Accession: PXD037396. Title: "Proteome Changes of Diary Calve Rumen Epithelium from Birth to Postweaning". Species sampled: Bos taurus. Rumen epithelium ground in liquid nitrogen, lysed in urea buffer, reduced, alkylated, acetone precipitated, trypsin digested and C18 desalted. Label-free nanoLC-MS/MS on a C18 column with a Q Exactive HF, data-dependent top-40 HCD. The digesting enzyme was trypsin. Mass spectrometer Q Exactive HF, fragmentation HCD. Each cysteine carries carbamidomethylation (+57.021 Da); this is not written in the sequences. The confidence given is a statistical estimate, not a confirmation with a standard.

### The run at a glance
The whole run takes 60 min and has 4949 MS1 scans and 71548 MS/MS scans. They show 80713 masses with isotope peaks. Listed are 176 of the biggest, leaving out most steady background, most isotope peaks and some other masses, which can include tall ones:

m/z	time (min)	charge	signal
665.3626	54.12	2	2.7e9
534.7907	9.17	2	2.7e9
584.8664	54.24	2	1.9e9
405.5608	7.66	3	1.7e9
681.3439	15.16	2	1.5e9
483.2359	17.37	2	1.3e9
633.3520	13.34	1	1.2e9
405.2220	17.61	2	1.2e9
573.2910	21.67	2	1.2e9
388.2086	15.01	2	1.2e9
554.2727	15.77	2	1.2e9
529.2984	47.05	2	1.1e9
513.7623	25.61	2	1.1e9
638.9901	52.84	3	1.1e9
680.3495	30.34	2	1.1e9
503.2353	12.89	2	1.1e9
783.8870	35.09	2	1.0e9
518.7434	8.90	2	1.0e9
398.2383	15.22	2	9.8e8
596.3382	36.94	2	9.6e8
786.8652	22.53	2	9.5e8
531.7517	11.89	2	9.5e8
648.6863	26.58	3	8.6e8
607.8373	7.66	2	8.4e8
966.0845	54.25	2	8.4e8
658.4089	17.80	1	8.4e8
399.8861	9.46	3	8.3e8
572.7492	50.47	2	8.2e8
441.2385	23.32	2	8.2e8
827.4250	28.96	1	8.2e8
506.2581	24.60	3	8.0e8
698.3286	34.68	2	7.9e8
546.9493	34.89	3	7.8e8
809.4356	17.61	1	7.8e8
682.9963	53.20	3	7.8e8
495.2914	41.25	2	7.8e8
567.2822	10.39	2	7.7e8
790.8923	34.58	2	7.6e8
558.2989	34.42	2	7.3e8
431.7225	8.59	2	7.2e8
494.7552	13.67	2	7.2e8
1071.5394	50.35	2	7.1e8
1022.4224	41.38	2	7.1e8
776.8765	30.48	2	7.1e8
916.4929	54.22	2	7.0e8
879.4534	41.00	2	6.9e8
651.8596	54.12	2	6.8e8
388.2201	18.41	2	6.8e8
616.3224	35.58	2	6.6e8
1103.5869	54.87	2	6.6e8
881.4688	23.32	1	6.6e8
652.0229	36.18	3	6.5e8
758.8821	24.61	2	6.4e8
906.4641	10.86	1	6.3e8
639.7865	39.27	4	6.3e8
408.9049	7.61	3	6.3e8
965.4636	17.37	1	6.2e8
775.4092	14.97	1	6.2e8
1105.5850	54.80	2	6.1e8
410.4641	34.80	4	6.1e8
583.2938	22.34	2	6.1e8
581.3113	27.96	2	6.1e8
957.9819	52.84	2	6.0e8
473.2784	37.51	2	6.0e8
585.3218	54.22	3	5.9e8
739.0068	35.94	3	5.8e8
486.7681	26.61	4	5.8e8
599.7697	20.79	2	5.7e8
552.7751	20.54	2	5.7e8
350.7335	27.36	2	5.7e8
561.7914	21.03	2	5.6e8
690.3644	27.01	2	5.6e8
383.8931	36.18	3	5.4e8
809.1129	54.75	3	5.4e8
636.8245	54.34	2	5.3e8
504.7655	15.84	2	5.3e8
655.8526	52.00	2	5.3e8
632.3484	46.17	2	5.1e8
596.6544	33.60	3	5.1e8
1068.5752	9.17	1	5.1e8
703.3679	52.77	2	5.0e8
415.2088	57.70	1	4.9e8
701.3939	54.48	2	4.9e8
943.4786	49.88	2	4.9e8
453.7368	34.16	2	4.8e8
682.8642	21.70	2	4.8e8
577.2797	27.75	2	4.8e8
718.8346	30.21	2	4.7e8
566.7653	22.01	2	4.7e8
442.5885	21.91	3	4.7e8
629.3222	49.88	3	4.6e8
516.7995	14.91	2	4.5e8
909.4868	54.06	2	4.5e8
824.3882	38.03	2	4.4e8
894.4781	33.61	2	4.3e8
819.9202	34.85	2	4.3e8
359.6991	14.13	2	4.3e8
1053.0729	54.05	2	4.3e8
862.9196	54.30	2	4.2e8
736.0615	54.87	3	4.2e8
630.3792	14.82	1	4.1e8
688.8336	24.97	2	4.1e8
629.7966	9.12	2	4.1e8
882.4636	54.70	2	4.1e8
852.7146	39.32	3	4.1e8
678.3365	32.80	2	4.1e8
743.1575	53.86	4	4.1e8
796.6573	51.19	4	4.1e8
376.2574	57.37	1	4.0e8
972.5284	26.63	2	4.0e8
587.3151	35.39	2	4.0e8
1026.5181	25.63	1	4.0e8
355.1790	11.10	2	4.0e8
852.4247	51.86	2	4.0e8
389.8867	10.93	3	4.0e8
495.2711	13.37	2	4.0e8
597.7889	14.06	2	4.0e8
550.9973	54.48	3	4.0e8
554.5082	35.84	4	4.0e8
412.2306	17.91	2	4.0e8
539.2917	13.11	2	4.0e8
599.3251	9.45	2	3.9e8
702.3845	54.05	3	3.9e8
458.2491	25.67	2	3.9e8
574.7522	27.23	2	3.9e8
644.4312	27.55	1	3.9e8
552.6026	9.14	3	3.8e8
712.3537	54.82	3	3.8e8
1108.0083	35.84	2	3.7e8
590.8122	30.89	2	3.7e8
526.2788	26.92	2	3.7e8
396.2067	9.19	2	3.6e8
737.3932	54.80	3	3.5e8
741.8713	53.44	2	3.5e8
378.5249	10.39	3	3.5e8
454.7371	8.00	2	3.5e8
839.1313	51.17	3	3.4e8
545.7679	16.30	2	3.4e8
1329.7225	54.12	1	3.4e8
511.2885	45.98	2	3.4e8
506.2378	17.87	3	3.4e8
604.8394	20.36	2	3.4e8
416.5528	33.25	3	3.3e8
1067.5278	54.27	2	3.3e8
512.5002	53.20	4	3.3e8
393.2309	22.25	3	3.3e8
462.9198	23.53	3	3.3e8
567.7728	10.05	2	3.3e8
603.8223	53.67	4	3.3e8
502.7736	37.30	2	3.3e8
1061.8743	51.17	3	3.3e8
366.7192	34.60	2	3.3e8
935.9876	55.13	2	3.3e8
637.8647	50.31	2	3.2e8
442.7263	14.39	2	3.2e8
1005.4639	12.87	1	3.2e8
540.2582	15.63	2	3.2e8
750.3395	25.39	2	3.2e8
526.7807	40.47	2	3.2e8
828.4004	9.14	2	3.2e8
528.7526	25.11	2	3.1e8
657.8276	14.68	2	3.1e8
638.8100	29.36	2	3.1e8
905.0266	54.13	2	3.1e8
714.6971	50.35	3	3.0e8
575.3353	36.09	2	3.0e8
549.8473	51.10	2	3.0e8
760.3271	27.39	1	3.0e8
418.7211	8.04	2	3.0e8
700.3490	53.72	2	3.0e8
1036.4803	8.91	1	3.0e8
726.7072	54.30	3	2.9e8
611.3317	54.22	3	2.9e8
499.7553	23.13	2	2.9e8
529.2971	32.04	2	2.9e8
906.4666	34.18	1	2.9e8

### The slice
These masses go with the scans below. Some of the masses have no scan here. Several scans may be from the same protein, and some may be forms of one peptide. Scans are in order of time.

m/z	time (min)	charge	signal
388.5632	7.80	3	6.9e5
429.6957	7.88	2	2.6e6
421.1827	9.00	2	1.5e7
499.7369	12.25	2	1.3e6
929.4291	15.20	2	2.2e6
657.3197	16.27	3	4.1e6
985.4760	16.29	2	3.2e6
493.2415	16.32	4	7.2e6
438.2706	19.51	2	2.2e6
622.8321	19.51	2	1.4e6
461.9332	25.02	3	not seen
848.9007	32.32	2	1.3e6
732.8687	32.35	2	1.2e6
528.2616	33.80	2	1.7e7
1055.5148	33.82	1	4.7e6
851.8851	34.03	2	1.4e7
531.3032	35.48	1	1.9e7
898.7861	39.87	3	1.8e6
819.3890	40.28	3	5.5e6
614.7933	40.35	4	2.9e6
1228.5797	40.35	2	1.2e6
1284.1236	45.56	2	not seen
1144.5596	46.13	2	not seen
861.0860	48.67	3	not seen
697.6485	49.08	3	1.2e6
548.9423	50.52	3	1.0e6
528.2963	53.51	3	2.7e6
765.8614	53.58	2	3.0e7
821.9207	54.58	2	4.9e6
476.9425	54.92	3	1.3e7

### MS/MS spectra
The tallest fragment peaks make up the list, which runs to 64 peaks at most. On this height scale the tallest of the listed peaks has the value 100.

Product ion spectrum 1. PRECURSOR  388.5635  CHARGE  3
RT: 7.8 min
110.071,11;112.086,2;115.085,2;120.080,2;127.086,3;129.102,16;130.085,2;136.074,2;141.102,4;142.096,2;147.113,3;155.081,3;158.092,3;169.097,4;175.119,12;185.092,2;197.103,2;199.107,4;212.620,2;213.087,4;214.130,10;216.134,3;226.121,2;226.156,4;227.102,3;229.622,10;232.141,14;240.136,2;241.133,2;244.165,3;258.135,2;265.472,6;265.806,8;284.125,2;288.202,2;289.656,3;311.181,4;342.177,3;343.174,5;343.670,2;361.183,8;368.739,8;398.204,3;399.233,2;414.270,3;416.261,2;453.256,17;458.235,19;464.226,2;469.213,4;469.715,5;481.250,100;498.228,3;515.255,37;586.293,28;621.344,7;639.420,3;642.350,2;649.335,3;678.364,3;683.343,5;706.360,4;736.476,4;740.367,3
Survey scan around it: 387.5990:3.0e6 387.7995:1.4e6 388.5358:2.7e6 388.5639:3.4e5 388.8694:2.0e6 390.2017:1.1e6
Likeliest peptide: SKPDPPKPVAK
Reliability: 65%
Lower-ranked matches: none found
Ion assignments: y1+ at 147.113 | y4+ at 414.270 | y6+ at 639.420 | y7+ at 736.476 | y7++ at 368.739 | b2+ at 216.134 | y1-H2O+ at 129.102 | y1-NH3+ at 130.085 | b2-NH3+ at 199.107

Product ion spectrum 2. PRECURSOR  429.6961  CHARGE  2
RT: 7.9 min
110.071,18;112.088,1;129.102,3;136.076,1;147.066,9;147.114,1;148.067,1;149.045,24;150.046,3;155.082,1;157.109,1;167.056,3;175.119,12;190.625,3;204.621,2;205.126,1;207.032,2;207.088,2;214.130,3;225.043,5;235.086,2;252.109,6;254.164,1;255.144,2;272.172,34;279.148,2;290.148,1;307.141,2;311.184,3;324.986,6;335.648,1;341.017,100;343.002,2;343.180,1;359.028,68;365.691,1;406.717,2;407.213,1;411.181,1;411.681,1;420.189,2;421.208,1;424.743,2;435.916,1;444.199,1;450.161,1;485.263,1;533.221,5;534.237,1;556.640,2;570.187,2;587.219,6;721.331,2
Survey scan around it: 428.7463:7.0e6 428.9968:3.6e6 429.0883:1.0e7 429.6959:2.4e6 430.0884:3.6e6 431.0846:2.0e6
Likeliest peptide: HNGYDPR
Reliability: 98%
Lower-ranked matches: none found
Ion assignments: y1+ at 175.119 | y2+ at 272.172 | y6+ at 721.331 | b2+ at 252.109 | b5+ at 587.219 | y1-H2O+ at 157.109 | y2-NH3+ at 255.144 | b2-NH3+ at 235.086 | internal-NGYD at 450.161 | Imm-H at 110.071 | Imm-R-NH3 at 112.088 | Imm-Y at 136.076

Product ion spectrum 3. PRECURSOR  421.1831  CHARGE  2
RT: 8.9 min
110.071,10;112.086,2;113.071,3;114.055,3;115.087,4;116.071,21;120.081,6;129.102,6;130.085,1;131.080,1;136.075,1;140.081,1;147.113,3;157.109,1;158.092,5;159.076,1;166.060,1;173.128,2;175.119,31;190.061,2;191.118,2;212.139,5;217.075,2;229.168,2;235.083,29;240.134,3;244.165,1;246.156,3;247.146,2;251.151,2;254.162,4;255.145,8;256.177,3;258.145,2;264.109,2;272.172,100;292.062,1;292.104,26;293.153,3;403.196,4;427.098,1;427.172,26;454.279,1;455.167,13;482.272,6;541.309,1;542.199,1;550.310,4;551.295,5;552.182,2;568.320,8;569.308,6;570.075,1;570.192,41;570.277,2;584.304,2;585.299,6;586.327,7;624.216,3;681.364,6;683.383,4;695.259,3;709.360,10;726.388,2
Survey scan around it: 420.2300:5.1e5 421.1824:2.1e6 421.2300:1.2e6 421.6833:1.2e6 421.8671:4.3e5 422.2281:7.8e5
Against scan 2, the neutral mass is about 17.03 Da lighter. Shared peaks include scan 2's y1+ and y2+. Shifted by that mass: that scan's b2+ to 235.083, b5+ to 570.192.
Likeliest peptide: HN[Ammonia-loss]GYDPR
Reliability: 60%
Lower-ranked matches: none found
Ion assignments: y1+ at 175.119 | y2+ at 272.172 | b2+ at 235.083 | b3+ at 292.104 | b4+ at 455.167 | b5+ at 570.192 | y1-H2O+ at 157.109 | y1-NH3+ at 158.092 | y2-H2O+ at 254.162 | y2-NH3+ at 255.145 | b2-H2O+ at 217.075 | b5-H2O+ at 552.182 | a3+ at 264.109 | a4+ at 427.172 | a5+ at 542.199 | Imm-H at 110.071 | Imm-R-NH3 at 112.086 | Imm-Y at 136.075

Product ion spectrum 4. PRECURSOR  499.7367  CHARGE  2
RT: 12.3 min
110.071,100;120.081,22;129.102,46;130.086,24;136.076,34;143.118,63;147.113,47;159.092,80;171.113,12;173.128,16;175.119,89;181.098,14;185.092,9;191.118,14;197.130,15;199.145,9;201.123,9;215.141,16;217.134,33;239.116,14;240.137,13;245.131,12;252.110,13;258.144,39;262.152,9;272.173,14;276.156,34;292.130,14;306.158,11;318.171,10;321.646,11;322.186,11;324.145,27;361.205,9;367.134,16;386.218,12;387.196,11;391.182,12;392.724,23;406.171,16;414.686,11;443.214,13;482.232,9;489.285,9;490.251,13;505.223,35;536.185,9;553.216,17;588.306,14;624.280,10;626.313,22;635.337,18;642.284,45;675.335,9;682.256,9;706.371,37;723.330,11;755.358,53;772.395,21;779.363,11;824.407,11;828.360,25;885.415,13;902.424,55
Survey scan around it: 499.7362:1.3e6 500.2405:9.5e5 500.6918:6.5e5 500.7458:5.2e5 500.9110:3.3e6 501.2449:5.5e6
Likeliest peptide: GIWHNN[Deamidated]EK
Reliability: 95%
Lower-ranked matches: none found
Ion assignments: y1+ at 147.113 | y2+ at 276.156 | y3+ at 391.182 | y4+ at 505.223 | y5+ at 642.284 | y5++ at 321.646 | y6+ at 828.360 | y6++ at 414.686 | b2+ at 171.113 | y1-H2O+ at 129.102 | y1-NH3+ at 130.086 | y2-H2O+ at 258.144 | y6-NH3++ at 406.171 | a2+ at 143.118 | internal-HNN[Deamidated] at 367.134 | internal-WHNN[Deamidated] at 553.216 | Imm-H at 110.071 | Imm-W at 159.092

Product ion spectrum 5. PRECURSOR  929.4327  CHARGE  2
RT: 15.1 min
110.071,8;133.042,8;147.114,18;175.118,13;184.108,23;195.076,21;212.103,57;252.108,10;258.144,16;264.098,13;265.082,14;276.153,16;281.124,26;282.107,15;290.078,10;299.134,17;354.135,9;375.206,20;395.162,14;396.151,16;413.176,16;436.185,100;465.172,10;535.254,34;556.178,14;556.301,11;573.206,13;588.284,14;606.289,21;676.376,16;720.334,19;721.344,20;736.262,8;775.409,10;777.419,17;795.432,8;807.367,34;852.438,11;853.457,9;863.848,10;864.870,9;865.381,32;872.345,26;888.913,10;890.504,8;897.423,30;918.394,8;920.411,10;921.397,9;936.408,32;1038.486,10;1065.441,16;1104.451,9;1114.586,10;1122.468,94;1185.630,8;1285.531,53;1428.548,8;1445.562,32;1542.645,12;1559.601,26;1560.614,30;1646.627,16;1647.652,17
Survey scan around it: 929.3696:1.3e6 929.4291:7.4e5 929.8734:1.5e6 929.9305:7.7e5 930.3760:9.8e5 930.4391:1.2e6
Likeliest peptide: HNNCM[Oxidation]ASHLTPAVYAR
Reliability: 90%
Lower-ranked matches: none found
Ion assignments: y1+ at 175.118 | y6+ at 676.376 | y7+ at 777.419 | y8+ at 890.504 | y10+ at 1114.586 | y11+ at 1185.630 | b2+ at 252.108 | p-CH4SO++ at 897.423 | p-H2O++ at 920.411 | Imm-H at 110.071 | Imm-C(cam) at 133.042
Likely also present: NPSNCYGEESNAVCEK/2 at m/z 929.37, with y1+ at 147.114 | b2+ at 212.103 | y2+ at 276.153 | b3+ at 299.134 | b4+ at 413.176 | y3+ at 436.185 | y4+ at 535.254 | b5+ at 573.206 | y5+ at 606.289 | y6+ at 720.334 | y8+ at 936.408 | y9+ at 1065.441 | y10+ at 1122.468 | y11+ at 1285.531 | y12+ at 1445.562 | y13+ at 1559.601 | y14+ at 1646.627

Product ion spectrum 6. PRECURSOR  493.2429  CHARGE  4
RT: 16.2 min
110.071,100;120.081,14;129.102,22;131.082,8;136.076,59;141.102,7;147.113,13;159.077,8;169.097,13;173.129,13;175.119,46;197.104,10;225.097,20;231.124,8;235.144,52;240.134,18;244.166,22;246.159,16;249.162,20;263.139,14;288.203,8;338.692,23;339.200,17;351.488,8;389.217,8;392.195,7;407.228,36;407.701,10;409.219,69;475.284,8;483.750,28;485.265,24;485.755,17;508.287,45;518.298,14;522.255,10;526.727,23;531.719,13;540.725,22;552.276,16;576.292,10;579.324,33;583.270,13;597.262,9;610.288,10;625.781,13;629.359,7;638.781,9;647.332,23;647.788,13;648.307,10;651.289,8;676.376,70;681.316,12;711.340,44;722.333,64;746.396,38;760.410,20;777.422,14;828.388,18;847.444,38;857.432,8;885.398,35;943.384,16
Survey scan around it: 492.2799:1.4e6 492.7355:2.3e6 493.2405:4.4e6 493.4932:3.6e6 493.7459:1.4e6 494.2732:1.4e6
Relative to scan 5, the neutral mass is about 112.09 Da heavier. Recurring here: that scan's y1+, y6+ and y7+.
Likeliest peptide: KHNNCMASHLTPAVYAR
Reliability: 99%
Lower-ranked matches: none found
Ion assignments: y1+ at 175.119 | y2+ at 246.159 | y3+ at 409.219 | y4+ at 508.287 | y5+ at 579.324 | y6+ at 676.376 | y6++ at 338.692 | y7+ at 777.422 | y7++ at 389.217 | b8+ at 943.384 | b9++ at 540.725 | b10++ at 597.262 | b11++ at 647.788 | y3-NH3+ at 392.195 | b9-H2O++ at 531.719 | b11-H2O++ at 638.781 | internal-AS-CO at 131.082 | internal-PA-CO at 141.102 | internal-AS at 159.077 | internal-PA at 169.097 | internal-SH-CO at 197.104 | internal-SH at 225.097 | Imm-H at 110.071 | Imm-Y at 136.076
Likely also present: VYAEDPYK/2 at m/z 492.74, with y1+ at 147.113 | b2+ at 263.139 | y3+ at 407.228 | y4+ at 522.255 | y6+ at 722.333 | y7+ at 885.398

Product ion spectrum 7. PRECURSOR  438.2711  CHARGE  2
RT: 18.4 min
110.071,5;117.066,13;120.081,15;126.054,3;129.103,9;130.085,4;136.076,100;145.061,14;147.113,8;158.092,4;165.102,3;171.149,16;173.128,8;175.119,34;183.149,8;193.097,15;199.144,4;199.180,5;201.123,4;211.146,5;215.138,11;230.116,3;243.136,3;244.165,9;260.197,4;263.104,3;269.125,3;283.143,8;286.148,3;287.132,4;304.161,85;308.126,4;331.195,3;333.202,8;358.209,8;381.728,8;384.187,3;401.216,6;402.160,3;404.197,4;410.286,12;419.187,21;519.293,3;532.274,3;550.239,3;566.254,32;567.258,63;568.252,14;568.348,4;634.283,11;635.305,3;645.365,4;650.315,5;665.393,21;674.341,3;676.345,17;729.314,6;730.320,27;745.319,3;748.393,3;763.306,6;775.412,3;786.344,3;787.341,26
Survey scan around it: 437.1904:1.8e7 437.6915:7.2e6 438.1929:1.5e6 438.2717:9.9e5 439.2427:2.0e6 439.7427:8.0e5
Likeliest peptide: IPPPLPNK
Reliability: 90%
Lower-ranked matches: none found
Ion assignments: y1+ at 147.113 | y3+ at 358.209 | y5+ at 568.348 | y6+ at 665.393 | y6++ at 333.202 | y7++ at 381.728 | b2+ at 211.146 | y1-H2O+ at 129.103 | y1-NH3+ at 130.085 | a2+ at 183.149
Likely also present: SGYFDER/2 at m/z 437.19, with b2+ at 145.061 | y1+ at 175.119 | y2+ at 304.161 | b3+ at 308.126 | y3+ at 419.187 | y4+ at 566.254 | y6+ at 786.344

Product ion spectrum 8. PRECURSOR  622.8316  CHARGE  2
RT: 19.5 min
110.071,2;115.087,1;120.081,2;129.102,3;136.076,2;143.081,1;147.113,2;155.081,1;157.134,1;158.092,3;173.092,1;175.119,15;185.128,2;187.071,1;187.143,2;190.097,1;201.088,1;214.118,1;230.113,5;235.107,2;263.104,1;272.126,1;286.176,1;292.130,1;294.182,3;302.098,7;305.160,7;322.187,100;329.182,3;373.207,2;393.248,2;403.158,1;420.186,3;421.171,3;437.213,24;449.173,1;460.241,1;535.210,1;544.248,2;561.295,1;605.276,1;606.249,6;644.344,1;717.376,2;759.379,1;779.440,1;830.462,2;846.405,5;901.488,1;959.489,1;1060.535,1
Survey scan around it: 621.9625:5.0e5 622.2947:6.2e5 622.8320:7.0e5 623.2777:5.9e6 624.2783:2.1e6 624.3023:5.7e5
Likeliest peptide: LATLSDQVNQR
Reliability: 90%
Lower-ranked matches: none found
Ion assignments: y1+ at 175.119 | y5+ at 644.344 | y6+ at 759.379 | y7+ at 846.405 | y8+ at 959.489 | y9+ at 1060.535 | b2+ at 185.128 | b3+ at 286.176 | y1-NH3+ at 158.092 | a2+ at 157.134

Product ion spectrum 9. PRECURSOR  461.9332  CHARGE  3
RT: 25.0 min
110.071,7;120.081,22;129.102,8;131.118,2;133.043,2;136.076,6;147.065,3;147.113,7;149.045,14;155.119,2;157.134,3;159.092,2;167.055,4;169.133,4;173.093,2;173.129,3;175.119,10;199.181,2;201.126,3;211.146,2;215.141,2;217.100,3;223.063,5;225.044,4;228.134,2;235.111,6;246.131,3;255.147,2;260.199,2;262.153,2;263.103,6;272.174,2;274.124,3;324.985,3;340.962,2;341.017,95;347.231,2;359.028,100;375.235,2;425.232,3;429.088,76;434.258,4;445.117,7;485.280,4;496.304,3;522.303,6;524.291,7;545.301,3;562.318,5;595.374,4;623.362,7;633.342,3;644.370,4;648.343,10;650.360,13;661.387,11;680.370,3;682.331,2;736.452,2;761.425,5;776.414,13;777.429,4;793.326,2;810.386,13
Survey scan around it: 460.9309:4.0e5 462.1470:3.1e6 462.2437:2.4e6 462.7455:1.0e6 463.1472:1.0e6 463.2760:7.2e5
Likeliest peptide: RNPGVVIYVNPR
Reliability: 85%
Lower-ranked matches: none found
Ion assignments: y1+ at 175.119 | y2+ at 272.174 | y4+ at 485.280 | y5+ at 648.343 | y6+ at 761.425 | b4+ at 425.232 | b5+ at 524.291 | b6+ at 623.362 | b7+ at 736.452 | y2-NH3+ at 255.147 | Imm-Y at 136.076

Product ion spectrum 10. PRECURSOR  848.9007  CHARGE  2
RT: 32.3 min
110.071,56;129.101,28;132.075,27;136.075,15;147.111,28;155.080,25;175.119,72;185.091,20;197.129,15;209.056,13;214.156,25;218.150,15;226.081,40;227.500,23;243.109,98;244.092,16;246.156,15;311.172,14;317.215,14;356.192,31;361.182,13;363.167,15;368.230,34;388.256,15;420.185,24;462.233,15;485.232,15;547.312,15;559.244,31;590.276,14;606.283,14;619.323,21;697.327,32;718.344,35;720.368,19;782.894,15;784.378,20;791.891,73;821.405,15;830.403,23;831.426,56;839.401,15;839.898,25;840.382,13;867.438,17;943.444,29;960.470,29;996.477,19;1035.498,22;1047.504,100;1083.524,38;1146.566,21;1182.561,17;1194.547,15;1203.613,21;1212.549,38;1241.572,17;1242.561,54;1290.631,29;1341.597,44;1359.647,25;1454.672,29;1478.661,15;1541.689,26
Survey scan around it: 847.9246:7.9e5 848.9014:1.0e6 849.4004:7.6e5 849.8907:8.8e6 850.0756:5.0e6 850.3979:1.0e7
Likeliest peptide: NQLEESEFTCAAAVK
Reliability: 99%
Lower-ranked matches: none found
Ion assignments: y1+ at 147.111 | y3+ at 317.215 | y4+ at 388.256 | y6+ at 619.323 | y7+ at 720.368 | y8+ at 867.438 | y9+ at 996.477 | y10+ at 1083.524 | y11+ at 1212.549 | y12+ at 1341.597 | y13+ at 1454.672 | b2+ at 243.109 | b3+ at 356.192 | b4+ at 485.232 | y1-H2O+ at 129.101 | y11-H2O+ at 1194.547 | b2-NH3+ at 226.081 | p-H2O++ at 839.898 | p-NH3++ at 840.382

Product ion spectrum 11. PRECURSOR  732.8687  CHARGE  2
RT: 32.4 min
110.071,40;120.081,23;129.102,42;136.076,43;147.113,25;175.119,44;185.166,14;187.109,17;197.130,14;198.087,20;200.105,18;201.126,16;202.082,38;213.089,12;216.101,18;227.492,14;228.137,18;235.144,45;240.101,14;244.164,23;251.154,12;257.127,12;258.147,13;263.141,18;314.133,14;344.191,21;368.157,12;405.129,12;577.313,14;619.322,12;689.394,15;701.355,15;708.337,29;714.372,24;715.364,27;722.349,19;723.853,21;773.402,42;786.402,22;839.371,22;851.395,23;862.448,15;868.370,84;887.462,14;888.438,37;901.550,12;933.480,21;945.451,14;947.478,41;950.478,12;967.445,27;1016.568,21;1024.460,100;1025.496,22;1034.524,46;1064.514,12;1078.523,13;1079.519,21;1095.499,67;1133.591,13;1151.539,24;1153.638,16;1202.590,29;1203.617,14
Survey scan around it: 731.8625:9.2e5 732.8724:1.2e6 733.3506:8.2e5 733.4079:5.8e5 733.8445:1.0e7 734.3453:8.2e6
Likeliest peptide: ETTVTAEVQFPSR
Reliability: 90%
Lower-ranked matches: none found
Ion assignments: y1+ at 175.119 | y7+ at 862.448 | y8+ at 933.480 | y9+ at 1034.524 | y10+ at 1133.591 | b2-H2O+ at 213.089 | b3-H2O+ at 314.133 | p-H2O++ at 723.853 | Imm-F at 120.081

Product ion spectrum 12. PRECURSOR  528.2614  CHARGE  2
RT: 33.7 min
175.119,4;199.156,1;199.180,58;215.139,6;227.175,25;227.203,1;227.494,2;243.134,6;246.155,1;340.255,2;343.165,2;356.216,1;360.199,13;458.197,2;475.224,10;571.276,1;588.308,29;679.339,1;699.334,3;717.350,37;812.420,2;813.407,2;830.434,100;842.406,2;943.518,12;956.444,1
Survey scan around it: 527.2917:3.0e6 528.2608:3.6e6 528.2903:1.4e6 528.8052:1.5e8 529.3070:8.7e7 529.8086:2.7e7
Likeliest peptide: VNYEEFVR
Reliability: 90%
Lower-ranked matches: none found
Ion assignments: y1+ at 175.119 | y5+ at 679.339 | y6+ at 842.406 | y7+ at 956.444
Likely also present: IILEIDNAR/2 at m/z 528.81, with b2+ at 227.175 | y2+ at 246.155 | y3+ at 360.199 | y4+ at 475.224 | y5+ at 588.308 | y6+ at 717.350 | y7+ at 830.434 | y8+ at 943.518

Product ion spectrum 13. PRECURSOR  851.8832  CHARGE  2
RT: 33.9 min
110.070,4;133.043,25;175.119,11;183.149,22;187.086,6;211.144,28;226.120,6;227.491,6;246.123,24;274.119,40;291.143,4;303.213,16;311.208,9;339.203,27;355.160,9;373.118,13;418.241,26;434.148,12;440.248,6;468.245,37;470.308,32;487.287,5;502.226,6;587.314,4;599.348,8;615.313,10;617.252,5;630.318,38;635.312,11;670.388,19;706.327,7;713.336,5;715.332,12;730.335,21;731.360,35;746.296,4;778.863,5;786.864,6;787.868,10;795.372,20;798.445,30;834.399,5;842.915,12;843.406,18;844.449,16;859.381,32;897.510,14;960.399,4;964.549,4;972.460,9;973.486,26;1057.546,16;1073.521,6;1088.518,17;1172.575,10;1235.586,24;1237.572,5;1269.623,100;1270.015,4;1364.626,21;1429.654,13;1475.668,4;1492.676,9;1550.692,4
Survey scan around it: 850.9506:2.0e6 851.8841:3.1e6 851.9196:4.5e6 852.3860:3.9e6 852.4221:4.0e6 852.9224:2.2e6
Likeliest peptide: SWCPDCVQAEPVVR
Reliability: 99%
Lower-ranked matches: none found
Ion assignments: y1+ at 175.119 | y4+ at 470.308 | y5+ at 599.348 | y6+ at 670.388 | y7+ at 798.445 | y8+ at 897.510 | y9+ at 1057.546 | y10+ at 1172.575 | y11+ at 1269.623 | y11++ at 635.312 | y12+ at 1429.654 | y12++ at 715.332 | b2+ at 274.119 | b3+ at 434.148 | y12-H2O++ at 706.327 | a2+ at 246.123 | internal-CPD at 373.118 | Imm-C(cam) at 133.043

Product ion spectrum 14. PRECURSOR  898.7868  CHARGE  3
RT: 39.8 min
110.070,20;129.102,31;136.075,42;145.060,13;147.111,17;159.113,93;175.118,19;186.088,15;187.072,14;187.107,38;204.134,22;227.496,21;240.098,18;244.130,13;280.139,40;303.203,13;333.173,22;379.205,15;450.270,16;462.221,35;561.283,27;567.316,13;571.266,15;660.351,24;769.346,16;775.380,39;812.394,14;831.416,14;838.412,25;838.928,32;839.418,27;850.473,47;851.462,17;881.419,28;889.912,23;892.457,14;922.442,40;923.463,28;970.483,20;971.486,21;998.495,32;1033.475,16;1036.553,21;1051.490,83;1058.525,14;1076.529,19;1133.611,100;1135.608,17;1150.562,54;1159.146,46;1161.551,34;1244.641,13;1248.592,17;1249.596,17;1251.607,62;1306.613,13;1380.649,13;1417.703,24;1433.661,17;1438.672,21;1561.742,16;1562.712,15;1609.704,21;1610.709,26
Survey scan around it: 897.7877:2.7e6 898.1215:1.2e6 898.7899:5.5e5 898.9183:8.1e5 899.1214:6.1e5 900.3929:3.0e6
Likeliest peptide: KYGGPPPDSVYSGQQPSVGTEIFVGK
Reliability: 90%
Lower-ranked matches: none found
Ion assignments: y1+ at 147.111 | y2+ at 204.134 | y3+ at 303.203 | y4+ at 450.270 | y8+ at 850.473 | y10+ at 1036.553 | y11+ at 1133.611 | y11++ at 567.316 | b8+ at 812.394 | b10+ at 998.495 | b11+ at 1161.551 | b12+ at 1248.592 | b14+ at 1433.661 | b15+ at 1561.742 | y1-H2O+ at 129.102 | y2-NH3+ at 187.107 | y12-NH3+ at 1244.641 | b9-H2O+ at 881.419 | internal-SVG at 244.130 | Imm-Y at 136.075 | b12+ 13C at 1249.596

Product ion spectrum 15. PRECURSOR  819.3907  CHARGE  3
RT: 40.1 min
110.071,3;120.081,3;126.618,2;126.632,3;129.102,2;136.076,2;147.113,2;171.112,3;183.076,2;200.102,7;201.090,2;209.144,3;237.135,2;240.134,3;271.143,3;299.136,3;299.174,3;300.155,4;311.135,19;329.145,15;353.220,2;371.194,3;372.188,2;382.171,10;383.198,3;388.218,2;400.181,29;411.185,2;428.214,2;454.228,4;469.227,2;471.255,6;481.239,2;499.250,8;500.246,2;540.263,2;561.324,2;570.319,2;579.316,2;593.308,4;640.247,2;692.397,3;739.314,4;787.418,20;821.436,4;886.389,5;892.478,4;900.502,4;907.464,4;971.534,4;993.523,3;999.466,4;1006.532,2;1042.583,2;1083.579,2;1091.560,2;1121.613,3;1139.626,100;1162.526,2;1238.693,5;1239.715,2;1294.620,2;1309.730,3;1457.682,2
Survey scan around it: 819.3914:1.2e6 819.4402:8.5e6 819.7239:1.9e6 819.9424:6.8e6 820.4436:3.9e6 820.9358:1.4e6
Likeliest peptide: HVGEGCVFIYCQVGEKPYWK
Reliability: 90%
Lower-ranked matches: none found
Ion assignments: y1+ at 147.113 | y4+ at 593.308 | y7+ at 907.464 | y7++ at 454.228 | y8+ at 1006.532 | y10+ at 1294.620 | y11+ at 1457.682 | b2+ at 237.135 | b6+ at 640.247 | b7+ at 739.314 | b8+ at 886.389 | b9+ at 999.466 | b9++ at 500.246 | b10+ at 1162.526 | y1-H2O+ at 129.102 | a2+ at 209.144 | Imm-H at 110.071 | Imm-F at 120.081 | Imm-Y at 136.076

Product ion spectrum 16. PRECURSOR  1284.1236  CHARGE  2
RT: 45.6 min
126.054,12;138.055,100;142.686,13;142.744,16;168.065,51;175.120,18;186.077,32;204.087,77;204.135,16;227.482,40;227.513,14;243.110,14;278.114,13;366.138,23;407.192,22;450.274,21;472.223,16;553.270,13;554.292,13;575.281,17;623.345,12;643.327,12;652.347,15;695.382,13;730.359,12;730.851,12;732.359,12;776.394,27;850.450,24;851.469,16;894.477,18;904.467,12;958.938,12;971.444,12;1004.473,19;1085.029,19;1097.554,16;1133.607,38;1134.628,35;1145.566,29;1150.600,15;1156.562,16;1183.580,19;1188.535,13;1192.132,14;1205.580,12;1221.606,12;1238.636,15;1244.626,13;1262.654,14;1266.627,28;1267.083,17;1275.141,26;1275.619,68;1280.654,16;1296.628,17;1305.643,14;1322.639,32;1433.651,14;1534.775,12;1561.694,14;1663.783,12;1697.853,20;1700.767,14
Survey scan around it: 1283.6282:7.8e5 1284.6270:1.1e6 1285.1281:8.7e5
Compared with scan 14, this peptide measures about 127.11 Da lighter. The peaks in common include scan 14's y2+, y4+ and y11+.
Likeliest peptide: YGGPPPDSVYSGQQ[Deamidated]PSVGTEIFVGK
Reliability: 75%
Lower-ranked matches: YGGPPPDSVYSGQ[Deamidated]QPSVGTEIFVGK (5%)
Ion assignments for the leading candidate: y2+ at 204.135 | y4+ at 450.274 | y8+ at 850.450 | y11+ at 1133.607 | y12+ at 1262.654 | y15+ at 1534.775 | y16+ at 1697.853 | y22++ at 1145.566 | b3+ at 278.114 | b5+ at 472.223 | b17-NH3+ at 1700.767 | p-NH3++ at 1275.619 | internal-PPPD at 407.192

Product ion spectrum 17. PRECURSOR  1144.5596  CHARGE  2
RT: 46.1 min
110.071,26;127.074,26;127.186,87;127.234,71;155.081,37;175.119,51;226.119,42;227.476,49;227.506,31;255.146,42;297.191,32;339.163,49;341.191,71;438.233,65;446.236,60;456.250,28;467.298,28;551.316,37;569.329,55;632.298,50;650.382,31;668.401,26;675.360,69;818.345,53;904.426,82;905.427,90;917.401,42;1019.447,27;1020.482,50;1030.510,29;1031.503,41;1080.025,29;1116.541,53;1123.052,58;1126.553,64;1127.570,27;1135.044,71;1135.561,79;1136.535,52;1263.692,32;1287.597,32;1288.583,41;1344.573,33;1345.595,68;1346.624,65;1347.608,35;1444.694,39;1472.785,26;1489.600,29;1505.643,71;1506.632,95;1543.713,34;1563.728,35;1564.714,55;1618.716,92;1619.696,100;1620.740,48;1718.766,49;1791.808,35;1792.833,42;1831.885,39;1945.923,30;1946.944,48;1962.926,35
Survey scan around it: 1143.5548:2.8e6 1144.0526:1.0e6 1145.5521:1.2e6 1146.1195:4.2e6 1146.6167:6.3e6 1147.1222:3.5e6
Likeliest peptide: unassigned

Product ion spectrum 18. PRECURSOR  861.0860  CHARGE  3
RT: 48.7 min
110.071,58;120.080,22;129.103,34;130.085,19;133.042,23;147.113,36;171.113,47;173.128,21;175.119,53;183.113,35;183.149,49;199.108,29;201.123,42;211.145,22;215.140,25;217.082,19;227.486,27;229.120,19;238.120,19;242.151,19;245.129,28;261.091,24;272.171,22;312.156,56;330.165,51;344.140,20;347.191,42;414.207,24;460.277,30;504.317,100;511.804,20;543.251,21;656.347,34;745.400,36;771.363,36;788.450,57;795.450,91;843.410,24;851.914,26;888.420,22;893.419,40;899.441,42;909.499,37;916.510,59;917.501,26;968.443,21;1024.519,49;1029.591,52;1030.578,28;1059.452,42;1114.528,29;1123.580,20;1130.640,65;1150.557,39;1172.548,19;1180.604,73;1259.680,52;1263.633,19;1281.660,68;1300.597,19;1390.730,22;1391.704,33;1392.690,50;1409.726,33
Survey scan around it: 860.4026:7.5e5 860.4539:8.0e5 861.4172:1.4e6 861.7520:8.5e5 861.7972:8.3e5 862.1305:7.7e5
Likeliest peptide: PTGWTLDQCIQTGVDNPGHPFIK
Reliability: 99%
Lower-ranked matches: none found
Ion assignments: y1+ at 147.113 | y4+ at 504.317 | y7+ at 795.450 | y8+ at 909.499 | y9+ at 1024.519 | y10+ at 1123.580 | y11+ at 1180.604 | y12+ at 1281.660 | y13+ at 1409.726 | b2+ at 199.108 | b5+ at 543.251 | b6+ at 656.347 | b7+ at 771.363 | b8+ at 899.441 | b9+ at 1059.452 | b10+ at 1172.548 | b11+ at 1300.597 | y1-H2O+ at 129.103 | y1-NH3+ at 130.085 | y12-H2O+ at 1263.633 | y13-H2O+ at 1391.704 | y13-NH3+ at 1392.690 | b3-H2O+ at 238.120 | a2+ at 171.113 | internal-LD-CO at 201.123 | internal-TL at 215.140 | internal-LD at 229.120 | internal-IQ at 242.151 | internal-PF at 245.129 | internal-TLD-H2O at 312.156 | internal-TLD at 330.165 | Imm-H at 110.071 | Imm-F at 120.080 | Imm-C(cam) at 133.042

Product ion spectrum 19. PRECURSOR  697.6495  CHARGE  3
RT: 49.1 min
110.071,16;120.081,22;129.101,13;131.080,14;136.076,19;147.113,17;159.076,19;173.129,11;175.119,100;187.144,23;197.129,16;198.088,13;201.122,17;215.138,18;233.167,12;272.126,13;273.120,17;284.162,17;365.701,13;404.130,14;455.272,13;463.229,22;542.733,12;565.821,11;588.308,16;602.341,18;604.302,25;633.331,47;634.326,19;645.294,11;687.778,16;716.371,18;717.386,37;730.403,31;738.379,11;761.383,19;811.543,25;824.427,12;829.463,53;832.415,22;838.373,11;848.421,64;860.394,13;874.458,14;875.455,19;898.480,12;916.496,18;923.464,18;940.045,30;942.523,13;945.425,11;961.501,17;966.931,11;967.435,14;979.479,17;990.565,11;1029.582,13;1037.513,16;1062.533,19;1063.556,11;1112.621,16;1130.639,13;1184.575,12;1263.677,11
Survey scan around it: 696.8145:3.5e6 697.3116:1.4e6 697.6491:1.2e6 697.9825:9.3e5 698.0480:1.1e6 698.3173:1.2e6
Likeliest peptide: GTGGVDTAATGSVFDISNLDR + a potassium ion in place of a proton (+37.956 Da) (site open)
Reliability: 40%
Lower-ranked matches: none found
Ion assignments: y1+ at 175.119 | y5+ at 604.302 | y6+ at 717.386 | y7+ at 832.415 | y8+ at 979.479 | y16++ at 860.394 | y19++ at 966.931 | b2+ at 159.076 | b4+ at 273.120 | b3-H2O+ at 198.088 | a2+ at 131.080 | Imm-F at 120.081 | y19++ 13C at 967.435

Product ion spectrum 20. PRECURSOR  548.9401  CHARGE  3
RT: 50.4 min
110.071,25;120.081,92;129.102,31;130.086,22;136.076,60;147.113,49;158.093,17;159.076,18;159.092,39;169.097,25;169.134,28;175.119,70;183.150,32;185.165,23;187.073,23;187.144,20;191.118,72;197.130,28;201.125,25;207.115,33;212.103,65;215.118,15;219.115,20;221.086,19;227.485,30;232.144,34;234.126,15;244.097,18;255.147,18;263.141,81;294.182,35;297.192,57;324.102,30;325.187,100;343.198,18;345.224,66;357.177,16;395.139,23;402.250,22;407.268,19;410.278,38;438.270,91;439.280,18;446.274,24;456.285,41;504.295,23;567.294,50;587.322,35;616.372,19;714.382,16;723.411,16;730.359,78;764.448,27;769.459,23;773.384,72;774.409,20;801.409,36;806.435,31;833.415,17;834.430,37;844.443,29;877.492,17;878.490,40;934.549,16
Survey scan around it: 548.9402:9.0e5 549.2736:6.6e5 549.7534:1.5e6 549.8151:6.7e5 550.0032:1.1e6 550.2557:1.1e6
Likeliest peptide: KVDIMADAAYCIFK
Reliability: 99%
Lower-ranked matches: none found
Ion assignments: y1+ at 147.113 | y2+ at 294.182 | y3+ at 407.268 | y4+ at 567.294 | y5+ at 730.359 | y6+ at 801.409 | b3+ at 343.198 | b4+ at 456.285 | b5+ at 587.322 | b7+ at 773.384 | y1-H2O+ at 129.102 | y1-NH3+ at 130.086 | b3-H2O+ at 325.187 | b4-H2O+ at 438.270 | internal-AYC at 395.139 | Imm-F at 120.081 | Imm-Y at 136.076

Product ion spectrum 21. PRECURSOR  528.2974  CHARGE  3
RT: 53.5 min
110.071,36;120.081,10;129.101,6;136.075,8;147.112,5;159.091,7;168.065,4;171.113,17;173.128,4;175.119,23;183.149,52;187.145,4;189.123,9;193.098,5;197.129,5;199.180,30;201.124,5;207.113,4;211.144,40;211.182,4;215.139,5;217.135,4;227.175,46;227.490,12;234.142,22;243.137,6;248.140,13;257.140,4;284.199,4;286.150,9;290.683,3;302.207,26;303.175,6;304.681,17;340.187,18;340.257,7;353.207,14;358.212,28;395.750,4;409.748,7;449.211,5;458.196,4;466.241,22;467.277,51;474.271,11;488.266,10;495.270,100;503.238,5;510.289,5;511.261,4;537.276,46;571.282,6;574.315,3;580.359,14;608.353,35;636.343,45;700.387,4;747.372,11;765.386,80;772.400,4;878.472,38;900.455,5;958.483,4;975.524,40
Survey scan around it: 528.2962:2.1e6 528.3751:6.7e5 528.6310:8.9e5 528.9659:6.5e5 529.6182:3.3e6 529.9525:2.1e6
Likeliest peptide: no confident match

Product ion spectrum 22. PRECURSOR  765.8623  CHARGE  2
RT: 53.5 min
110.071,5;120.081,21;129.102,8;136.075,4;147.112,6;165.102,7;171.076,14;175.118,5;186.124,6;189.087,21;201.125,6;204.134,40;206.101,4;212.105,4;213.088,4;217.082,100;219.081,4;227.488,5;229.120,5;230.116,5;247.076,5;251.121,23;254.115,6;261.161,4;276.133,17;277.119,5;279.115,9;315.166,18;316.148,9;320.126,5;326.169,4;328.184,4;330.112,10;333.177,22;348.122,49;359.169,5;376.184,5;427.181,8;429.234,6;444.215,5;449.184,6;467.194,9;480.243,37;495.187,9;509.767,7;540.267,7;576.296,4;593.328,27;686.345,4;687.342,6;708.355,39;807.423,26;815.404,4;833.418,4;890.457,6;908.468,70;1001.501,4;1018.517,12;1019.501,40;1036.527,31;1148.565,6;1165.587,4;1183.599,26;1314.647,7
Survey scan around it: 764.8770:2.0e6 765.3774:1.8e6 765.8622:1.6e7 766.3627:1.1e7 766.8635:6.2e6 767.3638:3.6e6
Likeliest peptide: TDMFQTVDLFEGK
Reliability: 99%
Lower-ranked matches: none found
Ion assignments: y1+ at 147.112 | y2+ at 204.134 | y3+ at 333.177 | y4+ at 480.243 | y5+ at 593.328 | y6+ at 708.355 | y7+ at 807.423 | y8+ at 908.468 | y9+ at 1036.527 | y10+ at 1183.599 | y11+ at 1314.647 | b2+ at 217.082 | b3+ at 348.122 | b4+ at 495.187 | y1-H2O+ at 129.102 | y2-H2O+ at 186.124 | y3-H2O+ at 315.166 | y3-NH3+ at 316.148 | y5-NH3+ at 576.296 | y8-H2O+ at 890.457 | y9-H2O+ at 1018.517 | y9-NH3+ at 1019.501 | y9-H2O++ at 509.767 | y10-H2O+ at 1165.587 | b3-H2O+ at 330.112 | a2+ at 189.087 | a3+ at 320.126 | a4+ at 467.194 | internal-TV at 201.125 | internal-DM-CO at 219.081 | internal-DL at 229.120 | internal-DM at 247.076 | internal-MF-CO at 251.121 | internal-LF at 261.161 | internal-FQ at 276.133 | internal-FE at 277.119 | internal-MF at 279.115 | internal-VDL at 328.184 | internal-DLF at 376.184 | internal-TVDL at 429.234 | Imm-F at 120.081

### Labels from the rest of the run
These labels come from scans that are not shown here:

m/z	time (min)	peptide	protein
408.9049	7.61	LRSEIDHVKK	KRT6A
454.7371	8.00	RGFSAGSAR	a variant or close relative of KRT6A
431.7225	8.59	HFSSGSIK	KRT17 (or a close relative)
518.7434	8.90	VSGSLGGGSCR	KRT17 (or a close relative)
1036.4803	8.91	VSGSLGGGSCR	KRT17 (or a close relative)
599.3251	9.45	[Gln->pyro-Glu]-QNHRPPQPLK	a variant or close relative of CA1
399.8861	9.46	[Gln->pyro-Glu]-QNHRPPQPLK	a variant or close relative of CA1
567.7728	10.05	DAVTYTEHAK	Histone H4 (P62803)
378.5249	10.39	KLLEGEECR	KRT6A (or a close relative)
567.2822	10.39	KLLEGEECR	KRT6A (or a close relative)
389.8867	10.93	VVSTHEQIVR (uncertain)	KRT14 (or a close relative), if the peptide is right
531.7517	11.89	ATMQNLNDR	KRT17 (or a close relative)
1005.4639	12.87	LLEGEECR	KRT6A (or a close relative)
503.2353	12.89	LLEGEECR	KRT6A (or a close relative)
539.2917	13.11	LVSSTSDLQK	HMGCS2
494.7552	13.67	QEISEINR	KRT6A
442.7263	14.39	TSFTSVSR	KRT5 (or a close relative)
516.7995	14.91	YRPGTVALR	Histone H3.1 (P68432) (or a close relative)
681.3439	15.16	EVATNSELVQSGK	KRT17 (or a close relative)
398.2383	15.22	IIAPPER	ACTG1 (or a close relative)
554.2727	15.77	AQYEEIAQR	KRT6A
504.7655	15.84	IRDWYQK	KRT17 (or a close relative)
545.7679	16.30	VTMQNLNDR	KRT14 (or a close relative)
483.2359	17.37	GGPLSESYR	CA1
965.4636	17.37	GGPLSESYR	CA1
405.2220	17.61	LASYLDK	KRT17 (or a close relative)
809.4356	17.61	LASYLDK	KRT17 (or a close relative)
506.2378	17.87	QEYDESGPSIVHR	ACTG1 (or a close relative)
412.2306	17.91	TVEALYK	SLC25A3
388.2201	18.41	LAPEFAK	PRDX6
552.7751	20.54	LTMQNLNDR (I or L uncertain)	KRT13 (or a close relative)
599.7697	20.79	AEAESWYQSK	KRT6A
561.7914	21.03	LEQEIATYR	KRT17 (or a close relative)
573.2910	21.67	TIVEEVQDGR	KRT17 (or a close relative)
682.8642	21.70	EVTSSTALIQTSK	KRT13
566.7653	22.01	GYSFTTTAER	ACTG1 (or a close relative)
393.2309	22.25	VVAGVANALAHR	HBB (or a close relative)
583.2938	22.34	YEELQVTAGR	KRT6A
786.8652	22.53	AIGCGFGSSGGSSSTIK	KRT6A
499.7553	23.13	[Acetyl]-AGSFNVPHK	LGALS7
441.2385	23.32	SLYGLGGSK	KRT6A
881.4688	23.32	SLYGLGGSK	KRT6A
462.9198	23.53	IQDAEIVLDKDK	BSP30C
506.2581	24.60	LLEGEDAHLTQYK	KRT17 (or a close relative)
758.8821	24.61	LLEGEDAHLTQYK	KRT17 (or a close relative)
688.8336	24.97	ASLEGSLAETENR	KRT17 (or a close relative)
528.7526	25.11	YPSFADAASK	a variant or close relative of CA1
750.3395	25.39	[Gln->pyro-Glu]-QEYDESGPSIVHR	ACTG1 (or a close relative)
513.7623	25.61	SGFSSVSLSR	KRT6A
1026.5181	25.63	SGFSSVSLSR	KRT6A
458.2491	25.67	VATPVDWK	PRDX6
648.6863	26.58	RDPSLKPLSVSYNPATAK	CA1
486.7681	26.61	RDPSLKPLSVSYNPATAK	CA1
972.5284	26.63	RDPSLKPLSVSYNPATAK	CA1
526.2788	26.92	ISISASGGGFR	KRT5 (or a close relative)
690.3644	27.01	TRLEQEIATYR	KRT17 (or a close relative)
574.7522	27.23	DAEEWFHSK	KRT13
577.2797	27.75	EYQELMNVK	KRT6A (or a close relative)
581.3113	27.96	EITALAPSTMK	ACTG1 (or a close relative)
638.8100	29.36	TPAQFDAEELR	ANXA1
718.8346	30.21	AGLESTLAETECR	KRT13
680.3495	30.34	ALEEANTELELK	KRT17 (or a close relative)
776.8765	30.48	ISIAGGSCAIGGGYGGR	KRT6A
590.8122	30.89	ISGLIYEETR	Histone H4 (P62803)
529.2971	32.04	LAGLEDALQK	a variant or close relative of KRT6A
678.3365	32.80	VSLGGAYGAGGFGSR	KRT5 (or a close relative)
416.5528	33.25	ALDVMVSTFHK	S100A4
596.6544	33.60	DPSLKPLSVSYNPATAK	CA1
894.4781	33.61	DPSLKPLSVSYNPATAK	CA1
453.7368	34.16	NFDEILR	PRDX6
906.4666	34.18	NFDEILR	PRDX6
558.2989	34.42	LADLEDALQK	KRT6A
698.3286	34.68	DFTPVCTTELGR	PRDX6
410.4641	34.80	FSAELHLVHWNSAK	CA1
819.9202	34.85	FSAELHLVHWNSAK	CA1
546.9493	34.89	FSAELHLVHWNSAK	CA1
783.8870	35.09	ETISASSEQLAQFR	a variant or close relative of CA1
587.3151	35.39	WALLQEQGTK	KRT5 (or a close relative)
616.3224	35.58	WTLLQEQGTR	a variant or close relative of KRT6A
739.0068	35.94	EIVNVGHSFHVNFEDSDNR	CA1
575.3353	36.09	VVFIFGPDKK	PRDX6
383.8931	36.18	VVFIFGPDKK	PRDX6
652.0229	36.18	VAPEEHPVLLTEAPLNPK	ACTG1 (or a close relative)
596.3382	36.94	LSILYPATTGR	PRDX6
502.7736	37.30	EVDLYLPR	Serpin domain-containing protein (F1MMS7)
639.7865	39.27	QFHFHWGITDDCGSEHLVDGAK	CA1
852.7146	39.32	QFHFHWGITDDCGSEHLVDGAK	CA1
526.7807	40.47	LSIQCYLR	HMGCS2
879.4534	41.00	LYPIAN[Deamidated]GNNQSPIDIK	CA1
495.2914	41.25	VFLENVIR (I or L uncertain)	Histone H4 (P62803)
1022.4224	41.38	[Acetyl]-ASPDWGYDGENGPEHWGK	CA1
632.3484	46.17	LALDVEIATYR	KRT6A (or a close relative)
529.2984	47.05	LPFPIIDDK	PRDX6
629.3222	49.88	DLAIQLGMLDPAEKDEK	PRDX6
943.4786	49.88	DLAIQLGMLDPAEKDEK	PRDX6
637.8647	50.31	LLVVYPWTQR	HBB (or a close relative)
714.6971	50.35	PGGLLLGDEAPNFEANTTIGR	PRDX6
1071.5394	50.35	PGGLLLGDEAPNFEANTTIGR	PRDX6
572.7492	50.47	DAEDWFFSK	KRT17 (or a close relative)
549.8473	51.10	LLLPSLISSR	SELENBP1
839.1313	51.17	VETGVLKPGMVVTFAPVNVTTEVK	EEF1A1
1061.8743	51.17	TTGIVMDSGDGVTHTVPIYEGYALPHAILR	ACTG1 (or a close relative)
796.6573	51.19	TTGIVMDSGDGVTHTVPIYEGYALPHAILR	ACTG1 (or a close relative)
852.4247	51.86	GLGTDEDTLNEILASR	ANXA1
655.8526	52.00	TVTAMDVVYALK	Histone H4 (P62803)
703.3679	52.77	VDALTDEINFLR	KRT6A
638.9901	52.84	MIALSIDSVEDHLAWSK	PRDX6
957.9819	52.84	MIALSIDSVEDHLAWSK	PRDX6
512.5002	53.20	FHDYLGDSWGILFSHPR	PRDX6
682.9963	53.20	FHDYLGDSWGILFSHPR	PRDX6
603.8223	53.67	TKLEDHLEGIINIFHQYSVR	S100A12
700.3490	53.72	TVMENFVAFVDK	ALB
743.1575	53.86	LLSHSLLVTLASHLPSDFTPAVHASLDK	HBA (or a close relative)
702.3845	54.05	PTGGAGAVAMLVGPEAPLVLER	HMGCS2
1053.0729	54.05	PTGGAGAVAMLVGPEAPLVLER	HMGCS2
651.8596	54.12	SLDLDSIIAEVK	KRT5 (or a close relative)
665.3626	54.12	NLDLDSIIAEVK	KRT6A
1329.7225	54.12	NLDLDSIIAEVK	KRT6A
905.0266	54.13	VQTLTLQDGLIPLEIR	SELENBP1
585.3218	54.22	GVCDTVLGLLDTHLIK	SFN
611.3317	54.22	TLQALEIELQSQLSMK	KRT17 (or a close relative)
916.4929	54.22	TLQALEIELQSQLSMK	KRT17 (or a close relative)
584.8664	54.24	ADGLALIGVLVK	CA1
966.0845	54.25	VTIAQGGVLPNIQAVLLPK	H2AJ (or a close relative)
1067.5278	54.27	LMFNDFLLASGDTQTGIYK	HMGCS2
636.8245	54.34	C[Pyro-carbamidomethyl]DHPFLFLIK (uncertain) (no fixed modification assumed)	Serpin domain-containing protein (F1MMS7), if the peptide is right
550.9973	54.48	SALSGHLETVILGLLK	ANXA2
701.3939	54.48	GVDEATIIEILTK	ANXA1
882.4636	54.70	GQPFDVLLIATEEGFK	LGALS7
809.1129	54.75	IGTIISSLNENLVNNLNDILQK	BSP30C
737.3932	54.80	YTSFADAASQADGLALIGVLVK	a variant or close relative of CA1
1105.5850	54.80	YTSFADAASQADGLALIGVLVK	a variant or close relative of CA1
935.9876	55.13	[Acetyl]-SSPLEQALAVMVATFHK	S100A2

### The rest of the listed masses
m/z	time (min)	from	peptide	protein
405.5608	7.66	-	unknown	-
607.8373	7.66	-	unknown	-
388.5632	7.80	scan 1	SKPDPPKPVAK (uncertain)	CAP1, if the peptide is right
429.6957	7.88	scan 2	HNGYDPR	CKMT1 (or a close relative)
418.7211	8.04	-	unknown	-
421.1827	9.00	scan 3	HN[Ammonia-loss]GYDPR (uncertain)	CKMT1 (or a close relative), if the peptide is right
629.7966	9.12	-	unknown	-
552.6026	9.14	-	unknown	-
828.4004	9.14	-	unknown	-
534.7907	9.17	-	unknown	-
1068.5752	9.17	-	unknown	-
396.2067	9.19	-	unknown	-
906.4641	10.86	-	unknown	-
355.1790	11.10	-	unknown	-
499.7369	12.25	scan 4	GIWHNN[Deamidated]EK	CKMT1
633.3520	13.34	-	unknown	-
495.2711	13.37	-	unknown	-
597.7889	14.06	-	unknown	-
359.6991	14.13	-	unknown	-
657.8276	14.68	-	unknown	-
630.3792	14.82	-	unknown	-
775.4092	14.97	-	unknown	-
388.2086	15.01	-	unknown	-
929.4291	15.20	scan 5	HNNCM[Oxidation]ASHLTPAVYAR	CKMT1
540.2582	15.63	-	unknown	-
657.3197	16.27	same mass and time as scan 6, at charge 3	KHNNCMASHLTPAVYAR	CKMT1
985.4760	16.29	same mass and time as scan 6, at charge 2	KHNNCMASHLTPAVYAR	CKMT1
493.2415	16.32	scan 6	KHNNCMASHLTPAVYAR	CKMT1
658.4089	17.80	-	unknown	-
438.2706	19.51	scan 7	IPPPLPNK	CKMT1
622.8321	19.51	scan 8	LATLSDQVNQR	MYO18A
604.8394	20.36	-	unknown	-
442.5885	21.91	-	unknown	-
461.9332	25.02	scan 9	RNPGVVIYVNPR	MRPL43
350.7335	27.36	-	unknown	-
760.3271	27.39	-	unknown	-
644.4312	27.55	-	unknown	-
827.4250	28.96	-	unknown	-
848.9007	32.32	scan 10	NQLEESEFTCAAAVK	MYO18A
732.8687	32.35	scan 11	ETTVTAEVQFPSR	LMO7
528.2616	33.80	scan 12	VNYEEFVR	CALML5
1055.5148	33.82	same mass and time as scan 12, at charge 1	VNYEEFVR	CALML5
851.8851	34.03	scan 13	SWCPDCVQAEPVVR	TXNDC17
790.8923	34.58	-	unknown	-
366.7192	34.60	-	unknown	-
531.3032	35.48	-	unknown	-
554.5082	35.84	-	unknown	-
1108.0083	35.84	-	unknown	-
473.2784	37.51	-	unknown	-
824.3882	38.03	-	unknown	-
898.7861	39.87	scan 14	KYGGPPPDSVYSGQQPSVGTEIFVGK	SYNCRIP
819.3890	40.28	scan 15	HVGEGCVFIYCQVGEKPYWK	TXNDC17
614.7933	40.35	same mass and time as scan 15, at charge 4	HVGEGCVFIYCQVGEKPYWK	TXNDC17
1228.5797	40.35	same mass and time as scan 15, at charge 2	HVGEGCVFIYCQVGEKPYWK	TXNDC17
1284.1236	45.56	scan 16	YGGPPPDSVYSGQQ[Deamidated]PSVGTEIFVGK (site uncertain)	SYNCRIP
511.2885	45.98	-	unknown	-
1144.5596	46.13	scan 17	unknown	-
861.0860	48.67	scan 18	PTGWTLDQCIQTGVDNPGHPFIK	CKMT1
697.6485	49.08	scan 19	GTGGVDTAATGSVFDISNLDR + a potassium ion in place of a proton (+37.956 Da) (site open) (only a guess)	CKMT1, if the peptide is right
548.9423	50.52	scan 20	KVDIMADAAYCIFK	HSDL2
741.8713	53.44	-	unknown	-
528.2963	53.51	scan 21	unknown	-
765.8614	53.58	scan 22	TDMFQTVDLFEGK	TAGLN
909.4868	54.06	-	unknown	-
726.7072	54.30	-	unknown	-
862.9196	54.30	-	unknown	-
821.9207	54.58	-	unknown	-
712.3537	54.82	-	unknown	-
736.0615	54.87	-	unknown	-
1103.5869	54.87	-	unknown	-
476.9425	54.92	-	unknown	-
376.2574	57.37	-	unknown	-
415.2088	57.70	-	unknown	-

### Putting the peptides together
- Scans 2, 4, 5, 6, 7 and 18: 6 peptides of Creatine kinase U-type, mitochondrial (CKMT1, Q9TTK8). These scans cover residues 58-74, 81-103, 130-136, 249-256 and 408-415 of its 416 residues. 1 of the peptides could also come from a close relative. Scans 3 and 19 may belong here too.
- Scans 8 and 10: 2 peptides of Unconventional myosin-XVIIIa (MYO18A, A0AAA9S813). These scans cover residues 1644-1654 and 1698-1712 of its 2445 residues.
- Scans 13 and 15: 2 peptides of Thioredoxin domain-containing protein 17 (TXNDC17, A0AAA9T355). These scans cover residues 41-54 and 59-78 of its 123 residues.
- Scans 14 and 16: 2 peptides of Synaptotagmin binding cytoplasmic RNA interacting protein (SYNCRIP, A0ABI0NNB0). These scans cover residues 143-168 of its 562 residues.